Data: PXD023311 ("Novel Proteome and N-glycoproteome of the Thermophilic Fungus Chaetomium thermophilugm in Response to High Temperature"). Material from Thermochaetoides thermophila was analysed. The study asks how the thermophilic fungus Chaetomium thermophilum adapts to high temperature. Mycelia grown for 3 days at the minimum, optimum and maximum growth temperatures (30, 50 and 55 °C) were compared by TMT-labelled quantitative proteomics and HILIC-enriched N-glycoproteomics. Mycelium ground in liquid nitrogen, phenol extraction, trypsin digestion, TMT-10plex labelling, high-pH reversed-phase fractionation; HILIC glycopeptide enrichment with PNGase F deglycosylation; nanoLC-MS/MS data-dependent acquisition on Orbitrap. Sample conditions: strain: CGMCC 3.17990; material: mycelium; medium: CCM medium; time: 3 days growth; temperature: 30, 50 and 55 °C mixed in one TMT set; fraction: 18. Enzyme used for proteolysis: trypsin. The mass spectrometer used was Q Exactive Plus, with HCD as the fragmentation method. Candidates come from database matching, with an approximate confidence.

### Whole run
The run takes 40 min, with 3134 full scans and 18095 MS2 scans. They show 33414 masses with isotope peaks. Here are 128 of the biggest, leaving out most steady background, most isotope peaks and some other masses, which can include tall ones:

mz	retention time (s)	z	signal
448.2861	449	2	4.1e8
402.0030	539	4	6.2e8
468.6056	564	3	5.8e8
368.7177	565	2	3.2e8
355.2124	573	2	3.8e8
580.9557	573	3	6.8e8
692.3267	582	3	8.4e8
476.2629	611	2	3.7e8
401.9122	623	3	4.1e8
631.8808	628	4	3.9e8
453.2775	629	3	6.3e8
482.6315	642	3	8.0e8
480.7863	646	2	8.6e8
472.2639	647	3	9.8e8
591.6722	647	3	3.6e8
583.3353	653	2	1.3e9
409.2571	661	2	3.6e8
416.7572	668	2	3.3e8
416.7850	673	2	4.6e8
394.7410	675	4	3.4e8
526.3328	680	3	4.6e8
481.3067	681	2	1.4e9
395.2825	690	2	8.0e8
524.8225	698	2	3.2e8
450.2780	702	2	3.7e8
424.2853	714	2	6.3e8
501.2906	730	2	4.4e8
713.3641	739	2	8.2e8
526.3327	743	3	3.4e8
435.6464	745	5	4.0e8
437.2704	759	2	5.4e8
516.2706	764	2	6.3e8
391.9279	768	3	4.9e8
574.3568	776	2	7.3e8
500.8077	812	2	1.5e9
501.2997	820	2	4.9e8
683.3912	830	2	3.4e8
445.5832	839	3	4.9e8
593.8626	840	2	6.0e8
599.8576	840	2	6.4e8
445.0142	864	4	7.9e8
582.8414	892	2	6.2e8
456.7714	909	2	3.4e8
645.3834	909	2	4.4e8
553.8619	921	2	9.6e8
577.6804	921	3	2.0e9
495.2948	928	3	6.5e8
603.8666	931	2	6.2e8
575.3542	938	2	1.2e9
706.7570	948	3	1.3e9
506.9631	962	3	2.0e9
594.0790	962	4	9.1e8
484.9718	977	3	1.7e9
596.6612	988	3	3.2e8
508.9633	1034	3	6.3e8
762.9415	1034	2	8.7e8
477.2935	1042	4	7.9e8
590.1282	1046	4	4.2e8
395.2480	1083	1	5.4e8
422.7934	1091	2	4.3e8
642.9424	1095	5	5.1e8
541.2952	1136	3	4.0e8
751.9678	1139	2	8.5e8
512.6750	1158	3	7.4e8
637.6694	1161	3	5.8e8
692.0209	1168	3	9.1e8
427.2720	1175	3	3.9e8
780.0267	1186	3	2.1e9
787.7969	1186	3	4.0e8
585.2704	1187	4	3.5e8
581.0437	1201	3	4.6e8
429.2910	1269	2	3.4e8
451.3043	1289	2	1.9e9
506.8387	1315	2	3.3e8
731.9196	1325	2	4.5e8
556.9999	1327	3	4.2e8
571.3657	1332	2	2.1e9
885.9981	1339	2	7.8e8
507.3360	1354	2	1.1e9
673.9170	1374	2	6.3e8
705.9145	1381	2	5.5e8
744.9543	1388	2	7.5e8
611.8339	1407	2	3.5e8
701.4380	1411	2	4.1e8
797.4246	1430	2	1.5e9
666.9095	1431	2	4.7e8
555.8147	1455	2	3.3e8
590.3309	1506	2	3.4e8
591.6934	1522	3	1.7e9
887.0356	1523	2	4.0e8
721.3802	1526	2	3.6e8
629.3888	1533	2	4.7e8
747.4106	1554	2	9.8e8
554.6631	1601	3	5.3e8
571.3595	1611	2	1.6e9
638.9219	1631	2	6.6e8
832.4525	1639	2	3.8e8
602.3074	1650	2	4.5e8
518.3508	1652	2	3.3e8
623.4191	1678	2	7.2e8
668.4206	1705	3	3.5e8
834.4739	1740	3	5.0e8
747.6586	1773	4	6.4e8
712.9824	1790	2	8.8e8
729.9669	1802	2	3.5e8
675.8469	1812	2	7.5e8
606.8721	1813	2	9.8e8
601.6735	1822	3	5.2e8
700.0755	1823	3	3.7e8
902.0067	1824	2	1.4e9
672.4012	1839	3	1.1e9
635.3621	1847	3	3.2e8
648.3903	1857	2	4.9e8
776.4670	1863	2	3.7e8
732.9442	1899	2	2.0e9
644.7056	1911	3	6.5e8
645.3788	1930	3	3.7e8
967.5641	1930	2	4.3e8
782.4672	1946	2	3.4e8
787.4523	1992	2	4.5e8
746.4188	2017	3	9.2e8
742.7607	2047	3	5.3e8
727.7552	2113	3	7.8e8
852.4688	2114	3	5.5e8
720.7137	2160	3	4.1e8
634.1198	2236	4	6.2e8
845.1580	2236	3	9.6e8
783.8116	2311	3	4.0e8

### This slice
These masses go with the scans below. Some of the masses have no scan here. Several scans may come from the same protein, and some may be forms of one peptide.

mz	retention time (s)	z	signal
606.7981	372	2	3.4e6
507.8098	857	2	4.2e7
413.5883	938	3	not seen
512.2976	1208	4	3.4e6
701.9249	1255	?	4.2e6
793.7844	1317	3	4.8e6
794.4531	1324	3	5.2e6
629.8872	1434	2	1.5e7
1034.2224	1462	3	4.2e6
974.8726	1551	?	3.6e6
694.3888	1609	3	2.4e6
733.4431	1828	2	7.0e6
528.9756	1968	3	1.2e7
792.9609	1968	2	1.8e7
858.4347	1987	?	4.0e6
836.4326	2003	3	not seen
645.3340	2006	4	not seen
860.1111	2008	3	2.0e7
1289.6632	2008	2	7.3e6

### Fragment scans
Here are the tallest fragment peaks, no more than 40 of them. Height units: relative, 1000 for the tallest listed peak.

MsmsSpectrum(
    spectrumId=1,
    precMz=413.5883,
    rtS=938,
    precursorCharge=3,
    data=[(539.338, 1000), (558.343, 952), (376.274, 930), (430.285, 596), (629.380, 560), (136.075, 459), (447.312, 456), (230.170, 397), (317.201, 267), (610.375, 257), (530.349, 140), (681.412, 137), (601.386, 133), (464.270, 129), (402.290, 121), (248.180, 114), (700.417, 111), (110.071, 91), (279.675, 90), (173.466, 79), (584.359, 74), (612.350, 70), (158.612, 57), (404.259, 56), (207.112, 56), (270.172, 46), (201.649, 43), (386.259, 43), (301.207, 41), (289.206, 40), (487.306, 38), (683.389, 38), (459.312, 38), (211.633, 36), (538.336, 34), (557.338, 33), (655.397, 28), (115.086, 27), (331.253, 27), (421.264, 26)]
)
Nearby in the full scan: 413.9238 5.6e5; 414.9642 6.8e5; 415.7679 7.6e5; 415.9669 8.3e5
Fragment assignments:
376.274,y1 +K[TMT6plex]
539.338,y2 +Y
270.172,y2^2+
610.375,y3 +A
681.412,y4 +A
317.201,b1 +[TMT6plex]-S
430.285,b2 +L
558.343,b3 +Q
629.380,b4 +A
700.417,b5 +A
612.350,b4-NH3
683.389,b5-NH3
289.206,a1
402.290,a2
530.349,a3
601.386,a4
136.075,imm(Y)
230.170,cleaved tag
Candidate sequences:
#1 [TMT6plex]-SLQAAYK[TMT6plex] [99%]
Source protein: PWWP domain-containing protein (CTHT_0009460, G0S0B8, Chaetomium thermophilum)

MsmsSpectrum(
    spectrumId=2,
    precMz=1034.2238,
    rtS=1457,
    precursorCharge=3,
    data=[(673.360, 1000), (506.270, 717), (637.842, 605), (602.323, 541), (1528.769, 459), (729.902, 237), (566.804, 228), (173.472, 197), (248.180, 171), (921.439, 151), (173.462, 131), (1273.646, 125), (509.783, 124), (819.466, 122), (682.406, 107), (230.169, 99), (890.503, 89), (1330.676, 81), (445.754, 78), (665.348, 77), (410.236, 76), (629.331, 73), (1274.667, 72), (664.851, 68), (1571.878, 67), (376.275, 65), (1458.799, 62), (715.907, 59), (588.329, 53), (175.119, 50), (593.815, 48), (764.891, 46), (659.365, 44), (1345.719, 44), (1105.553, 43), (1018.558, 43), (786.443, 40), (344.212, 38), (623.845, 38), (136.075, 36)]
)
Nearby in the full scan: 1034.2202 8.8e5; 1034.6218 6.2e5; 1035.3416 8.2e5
Fragment assignments:
175.119,y1 +R
506.270,y4 +PAY
921.439,y9
1105.553,y11 +AL
1273.646,y13 +PA
1330.676,y14 +G
1528.769,y16 +PT
764.891,y16^2+
344.212,b1 +[TMT6plex]-N
682.406,b4 +PQL
819.466,b5 +H
410.236,b5^2+
890.503,b6 +A
445.754,b6^2+
1018.558,b7 +Q
509.783,b7^2+
566.804,b8^2+ +N
602.323,b9^2+ +A
1274.667,b10 +A
637.842,b10^2+
1345.719,b11 +A
673.360,b11^2+
1458.799,b12 +L
729.902,b12^2+
1571.878,b13 +L
786.443,b13^2+
593.815,b9-NH3^2+
629.331,b10-NH3^2+
664.851,b11-NH3^2+
136.075,imm(Y)
230.169,cleaved tag
665.348,b11-NH3^2+ iso1
Candidate sequences:
#1 [TMT6plex]-NPQLHAQNAAALLPTGPAALGTAADPAYR at M+1 [99%]
Source protein: Uncharacterized protein (CTHT_0022800, G0S4H1, Chaetomium thermophilum)

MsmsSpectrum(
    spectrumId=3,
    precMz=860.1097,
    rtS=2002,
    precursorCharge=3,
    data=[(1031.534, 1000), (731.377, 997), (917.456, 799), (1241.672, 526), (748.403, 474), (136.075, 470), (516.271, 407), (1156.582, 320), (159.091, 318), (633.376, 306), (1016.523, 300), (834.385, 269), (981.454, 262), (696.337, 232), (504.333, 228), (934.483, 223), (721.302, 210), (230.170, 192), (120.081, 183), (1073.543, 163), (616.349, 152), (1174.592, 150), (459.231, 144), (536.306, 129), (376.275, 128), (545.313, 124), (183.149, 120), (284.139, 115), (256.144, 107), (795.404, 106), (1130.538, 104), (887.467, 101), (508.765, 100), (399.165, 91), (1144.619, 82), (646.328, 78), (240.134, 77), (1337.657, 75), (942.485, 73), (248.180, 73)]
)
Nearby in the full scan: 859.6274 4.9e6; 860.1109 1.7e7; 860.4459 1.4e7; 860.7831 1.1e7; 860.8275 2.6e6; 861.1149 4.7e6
Fragment assignments:
504.333,y3 +GK[TMT6plex]A
633.376,y4 +E
748.403,y5 +D
934.483,y6 +W
1031.534,y7 +P
516.271,y7^2+
1144.619,y8 +L
1241.672,y9 +P
545.313,b3 +[TMT6plex]-SEV
616.349,b4 +A
731.377,b5 +D
917.456,b6 +W
1016.523,b7 +V
1073.543,b8 +G
1174.592,b9 +T
1337.657,b10 +Y
459.231,y6-NH3^2+
1156.582,b9-H2O
256.144,int PW-CO
284.139,int PW
399.165,int PWD
942.485,int PWDEGK[TMT6plex]
136.075,imm(Y)
159.091,imm(W)
230.170,cleaved tag
Candidate sequences:
#1 [TMT6plex]-SEVADWVGTYPLPWDEGK[TMT6plex]A [99%]
Source protein: Serine hydroxymethyltransferase (CTHT_0047070, G0S9T2, Chaetomium thermophilum)

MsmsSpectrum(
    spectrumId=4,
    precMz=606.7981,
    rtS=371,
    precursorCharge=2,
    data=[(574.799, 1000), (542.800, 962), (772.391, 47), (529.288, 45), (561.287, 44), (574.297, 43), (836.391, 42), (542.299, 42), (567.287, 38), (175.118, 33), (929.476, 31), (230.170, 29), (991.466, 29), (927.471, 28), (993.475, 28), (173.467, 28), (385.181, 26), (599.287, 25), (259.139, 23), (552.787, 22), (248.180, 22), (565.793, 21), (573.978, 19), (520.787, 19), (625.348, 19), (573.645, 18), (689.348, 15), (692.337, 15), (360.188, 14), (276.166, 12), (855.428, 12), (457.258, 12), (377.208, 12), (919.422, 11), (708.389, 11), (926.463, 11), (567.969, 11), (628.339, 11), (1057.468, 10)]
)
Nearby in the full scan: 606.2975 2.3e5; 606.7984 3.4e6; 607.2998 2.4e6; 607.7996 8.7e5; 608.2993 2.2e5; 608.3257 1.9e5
Fragment assignments:
175.118,y1 +R
276.166,y2 +T
692.337,y6
377.208,b1 +[TMT6plex]-M[Oxidation]
689.348,b5
836.391,b6 +M[Oxidation]
259.139,y2-NH3
360.188,y3-NH3
628.339,y6-CH4SO
772.391,y8-CH4SO
457.258,b3-CH4SO
625.348,b5-CH4SO
919.422,b7-H2O
574.799,parent-CH4SO^2+
230.170,cleaved tag
Candidate sequences:
#1 [TMT6plex]-M[Oxidation]GSPAM[Oxidation]TTR [90%]
Source protein: Serine hydroxymethyltransferase (CTHT_0047070, G0S9T2, Chaetomium thermophilum)

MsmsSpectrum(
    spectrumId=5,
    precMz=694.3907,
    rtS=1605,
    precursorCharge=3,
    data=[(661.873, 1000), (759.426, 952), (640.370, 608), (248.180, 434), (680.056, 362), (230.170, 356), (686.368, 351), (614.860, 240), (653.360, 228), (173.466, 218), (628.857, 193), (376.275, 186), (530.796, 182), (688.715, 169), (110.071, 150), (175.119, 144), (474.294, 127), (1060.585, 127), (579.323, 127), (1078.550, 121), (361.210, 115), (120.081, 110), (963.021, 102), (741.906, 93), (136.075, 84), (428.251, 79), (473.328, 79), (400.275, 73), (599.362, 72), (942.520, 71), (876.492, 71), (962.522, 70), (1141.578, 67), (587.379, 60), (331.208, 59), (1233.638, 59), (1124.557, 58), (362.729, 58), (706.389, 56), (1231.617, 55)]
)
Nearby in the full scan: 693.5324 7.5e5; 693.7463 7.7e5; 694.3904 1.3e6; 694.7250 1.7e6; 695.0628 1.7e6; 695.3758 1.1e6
Fragment assignments: none
Candidate sequences: no confident match

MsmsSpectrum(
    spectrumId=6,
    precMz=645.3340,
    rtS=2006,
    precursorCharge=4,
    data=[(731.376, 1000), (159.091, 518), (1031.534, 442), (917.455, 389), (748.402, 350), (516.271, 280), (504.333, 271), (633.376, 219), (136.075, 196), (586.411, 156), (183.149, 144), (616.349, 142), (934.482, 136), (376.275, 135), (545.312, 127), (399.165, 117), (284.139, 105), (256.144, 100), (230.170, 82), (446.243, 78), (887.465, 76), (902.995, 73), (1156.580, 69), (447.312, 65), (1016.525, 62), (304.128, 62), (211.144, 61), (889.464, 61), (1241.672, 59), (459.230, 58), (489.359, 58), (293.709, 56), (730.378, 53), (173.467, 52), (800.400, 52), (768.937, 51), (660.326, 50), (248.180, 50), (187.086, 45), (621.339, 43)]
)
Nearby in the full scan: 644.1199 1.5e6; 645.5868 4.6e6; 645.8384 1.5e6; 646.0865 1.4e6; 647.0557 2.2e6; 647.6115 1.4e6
Same neutral mass as scan 3, at another charge and at about the same time. The peaks in common include scan 3's b7, y3, y4, y5, y6, y7, y7^2+ and y9.
Fragment assignments:
447.312,y2 +K[TMT6plex]A
504.333,y3 +G
633.376,y4 +E
748.402,y5 +D
934.482,y6 +W
1031.534,y7 +P
516.271,y7^2+
1241.672,y9 +PL
621.339,y9^2+
446.243,b2 +[TMT6plex]-SE
545.312,b3 +V
616.349,b4 +A
731.376,b5 +D
917.455,b6 +W
1016.525,b7 +V
459.230,y6-NH3^2+
1156.580,b9-H2O
889.464,a6
183.149,int PL-CO
211.144,int PL
256.144,int PW-CO
284.139,int PW
399.165,int PWD
136.075,imm(Y)
159.091,imm(W)
230.170,cleaved tag
Candidate sequences:
#1 [TMT6plex]-SEVADWVGTYPLPWDEGK[TMT6plex]A [99%]
Source protein: Serine hydroxymethyltransferase (CTHT_0047070, G0S9T2, Chaetomium thermophilum)

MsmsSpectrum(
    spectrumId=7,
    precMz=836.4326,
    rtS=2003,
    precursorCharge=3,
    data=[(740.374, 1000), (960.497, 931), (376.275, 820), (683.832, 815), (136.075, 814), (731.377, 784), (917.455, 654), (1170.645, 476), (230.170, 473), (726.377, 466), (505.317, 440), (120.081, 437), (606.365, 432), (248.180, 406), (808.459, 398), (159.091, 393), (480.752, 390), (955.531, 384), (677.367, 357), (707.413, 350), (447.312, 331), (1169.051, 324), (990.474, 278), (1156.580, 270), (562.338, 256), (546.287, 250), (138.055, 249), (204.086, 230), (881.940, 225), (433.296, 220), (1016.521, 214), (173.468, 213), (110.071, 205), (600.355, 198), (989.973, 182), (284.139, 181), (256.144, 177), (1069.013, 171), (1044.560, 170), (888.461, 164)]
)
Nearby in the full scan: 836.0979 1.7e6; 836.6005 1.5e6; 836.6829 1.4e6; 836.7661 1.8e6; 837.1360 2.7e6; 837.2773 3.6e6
Relative to scan 6, this peptide measures about 71.03 Da lighter. The peaks in common include that scan's b5, b6 and b7. Moved by the same mass: that scan's y2 to 376.275 (y1 here), y3 to 433.296 (y2 here), y4 to 562.338 (y3 here), y5 to 677.367 (y4 here), y7 to 960.497 (y6 here).
Fragment assignments:
376.275,y1 +K[TMT6plex]
433.296,y2 +G
562.338,y3 +E
677.367,y4 +D
960.497,y6 +PW
480.752,y6^2+
731.377,b5
917.455,b6 +W
1016.521,b7 +V
1156.580,b9-H2O
256.144,int PW-CO
284.139,int PW
136.075,imm(Y)
159.091,imm(W)
230.170,cleaved tag
Candidate sequences:
#1 [TMT6plex]-SEVADWVGTYPLPWDEGK[TMT6plex] [99%]
Source protein: Serine hydroxymethyltransferase (CTHT_0047070, G0S9T2, Chaetomium thermophilum)

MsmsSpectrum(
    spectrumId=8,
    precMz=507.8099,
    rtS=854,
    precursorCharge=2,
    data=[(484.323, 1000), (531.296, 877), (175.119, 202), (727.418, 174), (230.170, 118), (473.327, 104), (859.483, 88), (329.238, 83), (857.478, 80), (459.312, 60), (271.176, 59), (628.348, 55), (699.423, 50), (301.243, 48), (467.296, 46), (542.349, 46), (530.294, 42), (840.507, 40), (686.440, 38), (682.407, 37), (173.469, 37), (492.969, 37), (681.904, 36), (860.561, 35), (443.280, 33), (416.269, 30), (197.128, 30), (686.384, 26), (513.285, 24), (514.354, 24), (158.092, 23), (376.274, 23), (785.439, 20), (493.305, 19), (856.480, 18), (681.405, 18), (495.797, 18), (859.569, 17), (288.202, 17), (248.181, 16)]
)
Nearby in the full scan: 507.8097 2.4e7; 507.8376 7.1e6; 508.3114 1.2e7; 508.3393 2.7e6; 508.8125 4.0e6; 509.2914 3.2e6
Fragment assignments:
175.119,y1 +R
288.202,y2 +I
484.323,y4 +PV
686.384,y6 +SD
329.238,b1 +[TMT6plex]-V
416.269,b2 +S
531.296,b3 +D
628.348,b4 +P
727.418,b5 +V
840.507,b6 +I
158.092,y1-NH3
271.176,y2-NH3
467.296,y4-NH3
513.285,b3-H2O
301.243,a1
699.423,a5
197.128,int PV
230.170,cleaved tag
Candidate sequences:
#1 [TMT6plex]-VSDPVIR [99%]
Source protein: Trehalase (CTHT_0056580, G0SCB0, Chaetomium thermophilum)

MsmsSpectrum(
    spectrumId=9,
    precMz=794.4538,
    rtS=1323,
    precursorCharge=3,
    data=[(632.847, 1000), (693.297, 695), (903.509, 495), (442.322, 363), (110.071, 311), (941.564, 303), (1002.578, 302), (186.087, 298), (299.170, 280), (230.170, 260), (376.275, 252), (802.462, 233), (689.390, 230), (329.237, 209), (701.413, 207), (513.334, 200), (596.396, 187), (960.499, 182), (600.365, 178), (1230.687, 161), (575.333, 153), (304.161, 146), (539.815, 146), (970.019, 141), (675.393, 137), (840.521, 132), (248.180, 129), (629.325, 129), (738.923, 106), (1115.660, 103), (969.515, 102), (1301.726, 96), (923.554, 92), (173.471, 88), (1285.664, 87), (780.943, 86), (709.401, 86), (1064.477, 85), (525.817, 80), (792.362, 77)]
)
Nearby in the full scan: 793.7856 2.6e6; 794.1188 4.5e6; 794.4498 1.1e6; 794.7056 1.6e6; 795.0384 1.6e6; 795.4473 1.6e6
Fragment assignments:
376.275,y1 +K[TMT6plex]
513.334,y2 +H
600.365,y3 +S
701.413,y4 +T
802.462,y5 +T
903.509,y6 +T
1002.578,y7 +V
1115.660,y8 +I
1230.687,y9 +D
1301.726,y10 +A
969.515,y16^2+
329.237,b1 +[TMT6plex]-V
442.322,b2 +L
596.396,b4 +PG
840.521,b6 +PF
941.564,b7 +T
539.815,b8^2+ +H
575.333,b9^2+ +A
632.847,b10^2+ +D
689.390,b11^2+ +I
738.923,b12^2+ +V
923.554,b7-H2O
110.071,imm(H)
230.170,cleaved tag
970.019,y16^2+ iso1
Candidate sequences:
#1 [TMT6plex]-VLPGPFTHADIVTTTSHK[TMT6plex] at M+2 [99%]
Source protein: Serine hydroxymethyltransferase (CTHT_0047070, G0S9T2, Chaetomium thermophilum)

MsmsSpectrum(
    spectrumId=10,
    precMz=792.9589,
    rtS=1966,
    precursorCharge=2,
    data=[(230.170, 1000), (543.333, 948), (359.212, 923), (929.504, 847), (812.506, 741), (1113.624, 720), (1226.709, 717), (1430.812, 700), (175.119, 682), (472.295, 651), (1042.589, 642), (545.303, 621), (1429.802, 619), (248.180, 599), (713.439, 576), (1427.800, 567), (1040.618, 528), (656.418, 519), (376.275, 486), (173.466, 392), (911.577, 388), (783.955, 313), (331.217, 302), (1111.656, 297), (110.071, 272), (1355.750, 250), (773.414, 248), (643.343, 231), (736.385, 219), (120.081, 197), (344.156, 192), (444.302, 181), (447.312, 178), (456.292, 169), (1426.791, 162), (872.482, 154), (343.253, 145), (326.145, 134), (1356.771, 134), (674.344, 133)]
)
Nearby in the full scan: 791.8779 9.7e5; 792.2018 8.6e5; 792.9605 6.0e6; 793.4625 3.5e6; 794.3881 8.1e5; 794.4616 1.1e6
Fragment assignments:
175.119,y1 +R
545.303,y5
674.344,y6 +E
773.414,y7 +V
872.482,y8 +V
929.504,y9 +G
1042.589,y10 +L
1113.624,y11 +A
1226.709,y12 +L
359.212,b1 +[TMT6plex]-E
472.295,b2 +L
543.333,b3 +A
656.418,b4 +L
713.439,b5 +G
812.506,b6 +V
911.577,b7 +V
1040.618,b8 +E
1111.656,b9 +A
344.156,y3-NH3
331.217,a1
444.302,a2
783.955,parent-H2O^2+
230.170,cleaved tag
Candidate sequences:
#1 [TMT6plex]-ELALGVVEALGER [99%]
Source protein: Glutamyl-tRNA synthetase-like protein (CTHT_0065880, G0SGD0, Chaetomium thermophilum)

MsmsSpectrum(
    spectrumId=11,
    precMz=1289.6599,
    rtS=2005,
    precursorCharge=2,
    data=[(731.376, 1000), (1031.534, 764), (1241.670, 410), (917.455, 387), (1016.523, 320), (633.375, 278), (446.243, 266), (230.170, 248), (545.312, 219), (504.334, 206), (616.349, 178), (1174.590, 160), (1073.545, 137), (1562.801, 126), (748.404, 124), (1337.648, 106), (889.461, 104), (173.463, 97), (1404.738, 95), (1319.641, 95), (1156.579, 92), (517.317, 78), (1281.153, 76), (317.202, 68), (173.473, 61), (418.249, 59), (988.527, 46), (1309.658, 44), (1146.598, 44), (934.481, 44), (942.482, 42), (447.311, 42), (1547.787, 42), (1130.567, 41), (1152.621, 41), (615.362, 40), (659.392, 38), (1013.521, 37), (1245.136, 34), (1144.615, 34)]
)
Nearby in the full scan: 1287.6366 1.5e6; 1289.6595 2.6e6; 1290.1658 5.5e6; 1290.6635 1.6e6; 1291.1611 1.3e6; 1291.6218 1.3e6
Same neutral mass as scan 6, at another charge and at about the same time. The peaks in common include scan 6's b7, y2, y3, y4, y5, y6, y7 and y9.
Fragment assignments:
447.311,y2 +K[TMT6plex]A
504.334,y3 +G
633.375,y4 +E
748.404,y5 +D
934.481,y6 +W
1031.534,y7 +P
1144.615,y8 +L
1241.670,y9 +P
1404.738,y10 +Y
1562.801,y12 +GT
317.202,b1 +[TMT6plex]-S
446.243,b2 +E
545.312,b3 +V
616.349,b4 +A
731.376,b5 +D
917.455,b6 +W
1016.523,b7 +V
1073.545,b8 +G
1174.590,b9 +T
1337.648,b10 +Y
1547.787,b12 +PL
1245.136,b18^2+
615.362,y4-H2O
1013.521,y7-H2O
1156.579,b9-H2O
1319.641,b10-H2O
418.249,a2
517.317,a3
889.461,a6
988.527,a7
1146.598,a9
1309.658,a10
1281.153,parent-NH3^2+
942.482,int PWDEGK[TMT6plex]
230.170,cleaved tag
Candidate sequences:
#1 [TMT6plex]-SEVADWVGTYPLPWDEGK[TMT6plex]A [99%]
Source protein: Serine hydroxymethyltransferase (CTHT_0047070, G0S9T2, Chaetomium thermophilum)

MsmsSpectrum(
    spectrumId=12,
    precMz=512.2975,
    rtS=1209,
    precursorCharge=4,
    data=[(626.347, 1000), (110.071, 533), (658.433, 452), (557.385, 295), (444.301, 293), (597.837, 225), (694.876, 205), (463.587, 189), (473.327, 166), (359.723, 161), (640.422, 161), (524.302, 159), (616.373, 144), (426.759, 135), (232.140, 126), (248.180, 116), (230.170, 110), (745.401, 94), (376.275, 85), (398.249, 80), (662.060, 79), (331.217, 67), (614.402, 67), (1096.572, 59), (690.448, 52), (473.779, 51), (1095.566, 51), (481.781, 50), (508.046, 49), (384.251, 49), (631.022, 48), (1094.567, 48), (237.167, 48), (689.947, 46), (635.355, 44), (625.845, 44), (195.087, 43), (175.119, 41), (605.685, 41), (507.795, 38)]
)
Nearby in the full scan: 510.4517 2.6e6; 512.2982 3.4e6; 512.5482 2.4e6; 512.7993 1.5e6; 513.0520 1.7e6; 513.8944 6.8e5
Fragment assignments:
175.119,y1 +R
232.140,y2 +G
359.723,y4^2+ +K[TMT6plex]E
473.779,y6^2+ +LD
524.302,y7^2+ +T
597.837,y8^2+ +F
626.347,y9^2+ +G
694.876,y10^2+ +H
463.587,y10^3+
745.401,y11^2+ +T
331.217,b1 +[TMT6plex]-T
444.301,b2 +L
557.385,b3 +I
658.433,b4 +T
398.249,b5^2+ +H
426.759,b6^2+ +G
605.685,b12^3+
640.422,b4-H2O
507.795,parent-H2O^4+
508.046,parent-NH3^4+
195.087,int HG
110.071,imm(H)
230.170,cleaved tag
Candidate sequences:
#1 [TMT6plex]-TLITHGFTLDK[TMT6plex]EGR [99%]
Source protein: Isoleucine--tRNA ligase, mitochondrial (CTHT_0073700, G0SHX4, Chaetomium thermophilum)

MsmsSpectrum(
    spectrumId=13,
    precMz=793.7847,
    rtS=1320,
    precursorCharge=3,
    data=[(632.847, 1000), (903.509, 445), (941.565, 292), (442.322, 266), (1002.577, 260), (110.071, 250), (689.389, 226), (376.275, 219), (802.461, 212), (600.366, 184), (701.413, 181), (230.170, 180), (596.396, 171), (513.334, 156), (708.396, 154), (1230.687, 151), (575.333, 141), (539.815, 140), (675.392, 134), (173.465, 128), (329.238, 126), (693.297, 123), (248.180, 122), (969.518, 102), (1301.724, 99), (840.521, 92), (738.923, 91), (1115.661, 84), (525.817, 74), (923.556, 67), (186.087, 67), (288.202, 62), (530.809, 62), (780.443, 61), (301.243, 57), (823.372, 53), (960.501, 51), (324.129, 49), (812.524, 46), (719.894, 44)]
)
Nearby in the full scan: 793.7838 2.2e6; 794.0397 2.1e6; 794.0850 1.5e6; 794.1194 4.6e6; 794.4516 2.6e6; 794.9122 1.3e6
Fragment assignments:
376.275,y1 +K[TMT6plex]
513.334,y2 +H
600.366,y3 +S
701.413,y4 +T
802.461,y5 +T
903.509,y6 +T
1002.577,y7 +V
1115.661,y8 +I
1230.687,y9 +D
1301.724,y10 +A
719.894,y11^2+ +H
969.518,y16^2+
329.238,b1 +[TMT6plex]-V
442.322,b2 +L
596.396,b4 +PG
840.521,b6 +PF
941.565,b7 +T
539.815,b8^2+ +H
575.333,b9^2+ +A
632.847,b10^2+ +D
689.389,b11^2+ +I
738.923,b12^2+ +V
923.556,b7-H2O
530.809,b8-H2O^2+
780.443,b13-H2O^2+
301.243,a1
812.524,a6
324.129,int HAD
110.071,imm(H)
230.170,cleaved tag
Candidate sequences:
#1 [TMT6plex]-VLPGPFTHADIVTTTSHK[TMT6plex] [99%]
Source protein: Serine hydroxymethyltransferase (CTHT_0047070, G0S9T2, Chaetomium thermophilum)

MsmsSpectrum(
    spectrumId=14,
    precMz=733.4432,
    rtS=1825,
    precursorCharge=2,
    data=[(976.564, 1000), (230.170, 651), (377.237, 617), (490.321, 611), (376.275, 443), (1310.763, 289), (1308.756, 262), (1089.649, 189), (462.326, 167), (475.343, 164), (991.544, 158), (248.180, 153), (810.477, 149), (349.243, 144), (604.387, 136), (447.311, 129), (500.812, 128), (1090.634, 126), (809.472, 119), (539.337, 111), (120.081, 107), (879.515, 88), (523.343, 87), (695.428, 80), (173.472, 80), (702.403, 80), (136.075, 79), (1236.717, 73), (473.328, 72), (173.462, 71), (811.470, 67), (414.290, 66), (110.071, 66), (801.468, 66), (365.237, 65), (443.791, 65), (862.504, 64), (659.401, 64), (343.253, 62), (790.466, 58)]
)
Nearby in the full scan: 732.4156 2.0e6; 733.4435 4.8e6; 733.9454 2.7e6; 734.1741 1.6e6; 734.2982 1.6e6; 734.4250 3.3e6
Fragment assignments:
376.275,y1 +K[TMT6plex]
475.343,y2 +V
604.387,y3 +E
879.515,y5 +FQ
976.564,y6 +P
1089.649,y7 +L
377.237,b1 +[TMT6plex]-F
490.321,b2 +L
862.504,b5 +PFQ
991.544,b6 +E
349.243,a1
462.326,a2
120.081,imm(F)
230.170,cleaved tag
Candidate sequences:
#1 [TMT6plex]-FLPFQEVK[TMT6plex] [99%]
Source protein: DNA replication licensing factor MCM7 (MCM7, G0SCH4, Chaetomium thermophilum)

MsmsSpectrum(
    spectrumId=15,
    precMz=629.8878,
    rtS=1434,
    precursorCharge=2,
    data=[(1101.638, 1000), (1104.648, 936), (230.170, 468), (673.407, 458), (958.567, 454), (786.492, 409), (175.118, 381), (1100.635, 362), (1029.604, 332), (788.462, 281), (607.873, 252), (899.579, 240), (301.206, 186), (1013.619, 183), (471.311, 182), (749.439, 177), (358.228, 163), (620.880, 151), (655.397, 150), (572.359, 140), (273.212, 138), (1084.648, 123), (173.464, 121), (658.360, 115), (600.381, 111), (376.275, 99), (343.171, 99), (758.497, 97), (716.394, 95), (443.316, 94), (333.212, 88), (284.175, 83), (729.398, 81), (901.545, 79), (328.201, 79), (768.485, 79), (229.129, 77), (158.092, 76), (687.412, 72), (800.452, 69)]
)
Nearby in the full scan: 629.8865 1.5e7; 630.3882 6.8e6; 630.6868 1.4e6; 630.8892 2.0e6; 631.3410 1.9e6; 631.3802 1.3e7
Fragment assignments:
175.118,y1 +R
687.412,y6
788.462,y7 +T
901.545,y8 +I
958.567,y9 +G
301.206,b1 +[TMT6plex]-A
358.228,b2 +G
471.311,b3 +I
572.359,b4 +T
673.407,b5 +T
786.492,b6 +I
899.579,b7 +L
1013.619,b8 +N
1084.648,b9 +A
158.092,y1-NH3
229.129,y2-NH3
343.171,y3-NH3
655.397,b5-H2O
768.485,b6-H2O
273.212,a1
443.316,a3
758.497,a6
620.880,parent-H2O^2+
230.170,cleaved tag
Candidate sequences:
#1 [TMT6plex]-AGITTILNAR [99%]
Source protein: DNA replication licensing factor MCM5 (CTHT_0028550, G0S7R5, Chaetomium thermophilum)

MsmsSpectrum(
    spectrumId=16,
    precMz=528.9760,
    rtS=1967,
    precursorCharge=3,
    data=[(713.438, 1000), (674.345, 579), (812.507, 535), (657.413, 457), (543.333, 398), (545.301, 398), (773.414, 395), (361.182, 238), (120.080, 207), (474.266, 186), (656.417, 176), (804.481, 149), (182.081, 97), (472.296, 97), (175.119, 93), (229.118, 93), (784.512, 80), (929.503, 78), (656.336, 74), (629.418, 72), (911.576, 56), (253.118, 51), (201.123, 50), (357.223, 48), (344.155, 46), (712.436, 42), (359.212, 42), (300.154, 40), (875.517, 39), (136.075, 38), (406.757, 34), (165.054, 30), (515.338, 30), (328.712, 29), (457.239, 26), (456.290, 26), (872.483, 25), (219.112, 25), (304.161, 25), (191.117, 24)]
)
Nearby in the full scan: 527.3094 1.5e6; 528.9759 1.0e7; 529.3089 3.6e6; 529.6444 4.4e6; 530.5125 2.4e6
Same neutral mass as scan 10, at another charge and at about the same time. Shared peaks include scan 10's b6, b7, y1, y5, y6, y7, y8 and y9.
Fragment assignments:
175.119,y1 +R
304.161,y2 +E
361.182,y3 +G
474.266,y4 +L
545.301,y5 +A
674.345,y6 +E
773.414,y7 +V
872.483,y8 +V
929.503,y9 +G
359.212,b1 +[TMT6plex]-E
472.296,b2 +L
543.333,b3 +A
656.417,b4 +L
713.438,b5 +G
812.507,b6 +V
911.576,b7 +V
344.155,y3-NH3
457.239,y4-NH3
656.336,y6-H2O
515.338,a3
784.512,a6
201.123,int VE-CO
229.118,int VE
300.154,int VEA
Candidate sequences:
#1 [TMT6plex]-ELALGVVEALGER [99%]
Source protein: Glutamyl-tRNA synthetase-like protein (CTHT_0065880, G0SGD0, Chaetomium thermophilum)

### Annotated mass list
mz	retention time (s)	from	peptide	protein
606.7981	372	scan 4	[TMT6plex]-M[Oxidation]GSPAM[Oxidation]TTR	Serine hydroxymethyltransferase (G0S9T2)
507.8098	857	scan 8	[TMT6plex]-VSDPVIR	Trehalase (G0SCB0)
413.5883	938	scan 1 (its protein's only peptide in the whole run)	[TMT6plex]-SLQAAYK[TMT6plex]	PWWP domain-containing protein (G0S0B8) (rests on one peptide)
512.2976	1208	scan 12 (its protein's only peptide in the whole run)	[TMT6plex]-TLITHGFTLDK[TMT6plex]EGR	Isoleucine--tRNA ligase, mitochondrial (G0SHX4) (rests on one peptide)
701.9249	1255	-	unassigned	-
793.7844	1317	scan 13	[TMT6plex]-VLPGPFTHADIVTTTSHK[TMT6plex]	Serine hydroxymethyltransferase (G0S9T2)
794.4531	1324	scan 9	[TMT6plex]-VLPGPFTHADIVTTTSHK[TMT6plex] at M+2	Serine hydroxymethyltransferase (G0S9T2)
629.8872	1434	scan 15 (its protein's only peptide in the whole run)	[TMT6plex]-AGITTILNAR	DNA replication licensing factor MCM5 (G0S7R5) (rests on one peptide)
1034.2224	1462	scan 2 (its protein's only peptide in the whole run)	[TMT6plex]-NPQLHAQNAAALLPTGPAALGTAADPAYR at M+1	Uncharacterized protein (G0S4H1) (rests on one peptide)
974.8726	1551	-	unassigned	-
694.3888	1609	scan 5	unassigned	-
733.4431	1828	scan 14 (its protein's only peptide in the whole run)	[TMT6plex]-FLPFQEVK[TMT6plex]	MCM7 (rests on one peptide)
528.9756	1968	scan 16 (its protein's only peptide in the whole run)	[TMT6plex]-ELALGVVEALGER	Glutamyl-tRNA synthetase-like protein (G0SGD0) (rests on one peptide)
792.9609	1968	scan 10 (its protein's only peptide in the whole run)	[TMT6plex]-ELALGVVEALGER	Glutamyl-tRNA synthetase-like protein (G0SGD0) (rests on one peptide)
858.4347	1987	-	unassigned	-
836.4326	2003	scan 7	[TMT6plex]-SEVADWVGTYPLPWDEGK[TMT6plex]	Serine hydroxymethyltransferase (G0S9T2)
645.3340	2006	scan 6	[TMT6plex]-SEVADWVGTYPLPWDEGK[TMT6plex]A	Serine hydroxymethyltransferase (G0S9T2)
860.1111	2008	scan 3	[TMT6plex]-SEVADWVGTYPLPWDEGK[TMT6plex]A	Serine hydroxymethyltransferase (G0S9T2)
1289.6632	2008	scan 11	[TMT6plex]-SEVADWVGTYPLPWDEGK[TMT6plex]A	Serine hydroxymethyltransferase (G0S9T2)

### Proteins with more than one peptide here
- Scans 3, 4, 6, 7, 9, 11 and 13: 4 peptides of Serine hydroxymethyltransferase (CTHT_0047070, G0S9T2, Chaetomium thermophilum). These scans cover residues 272-289, 441-449 and 514-532 of its 532 residues.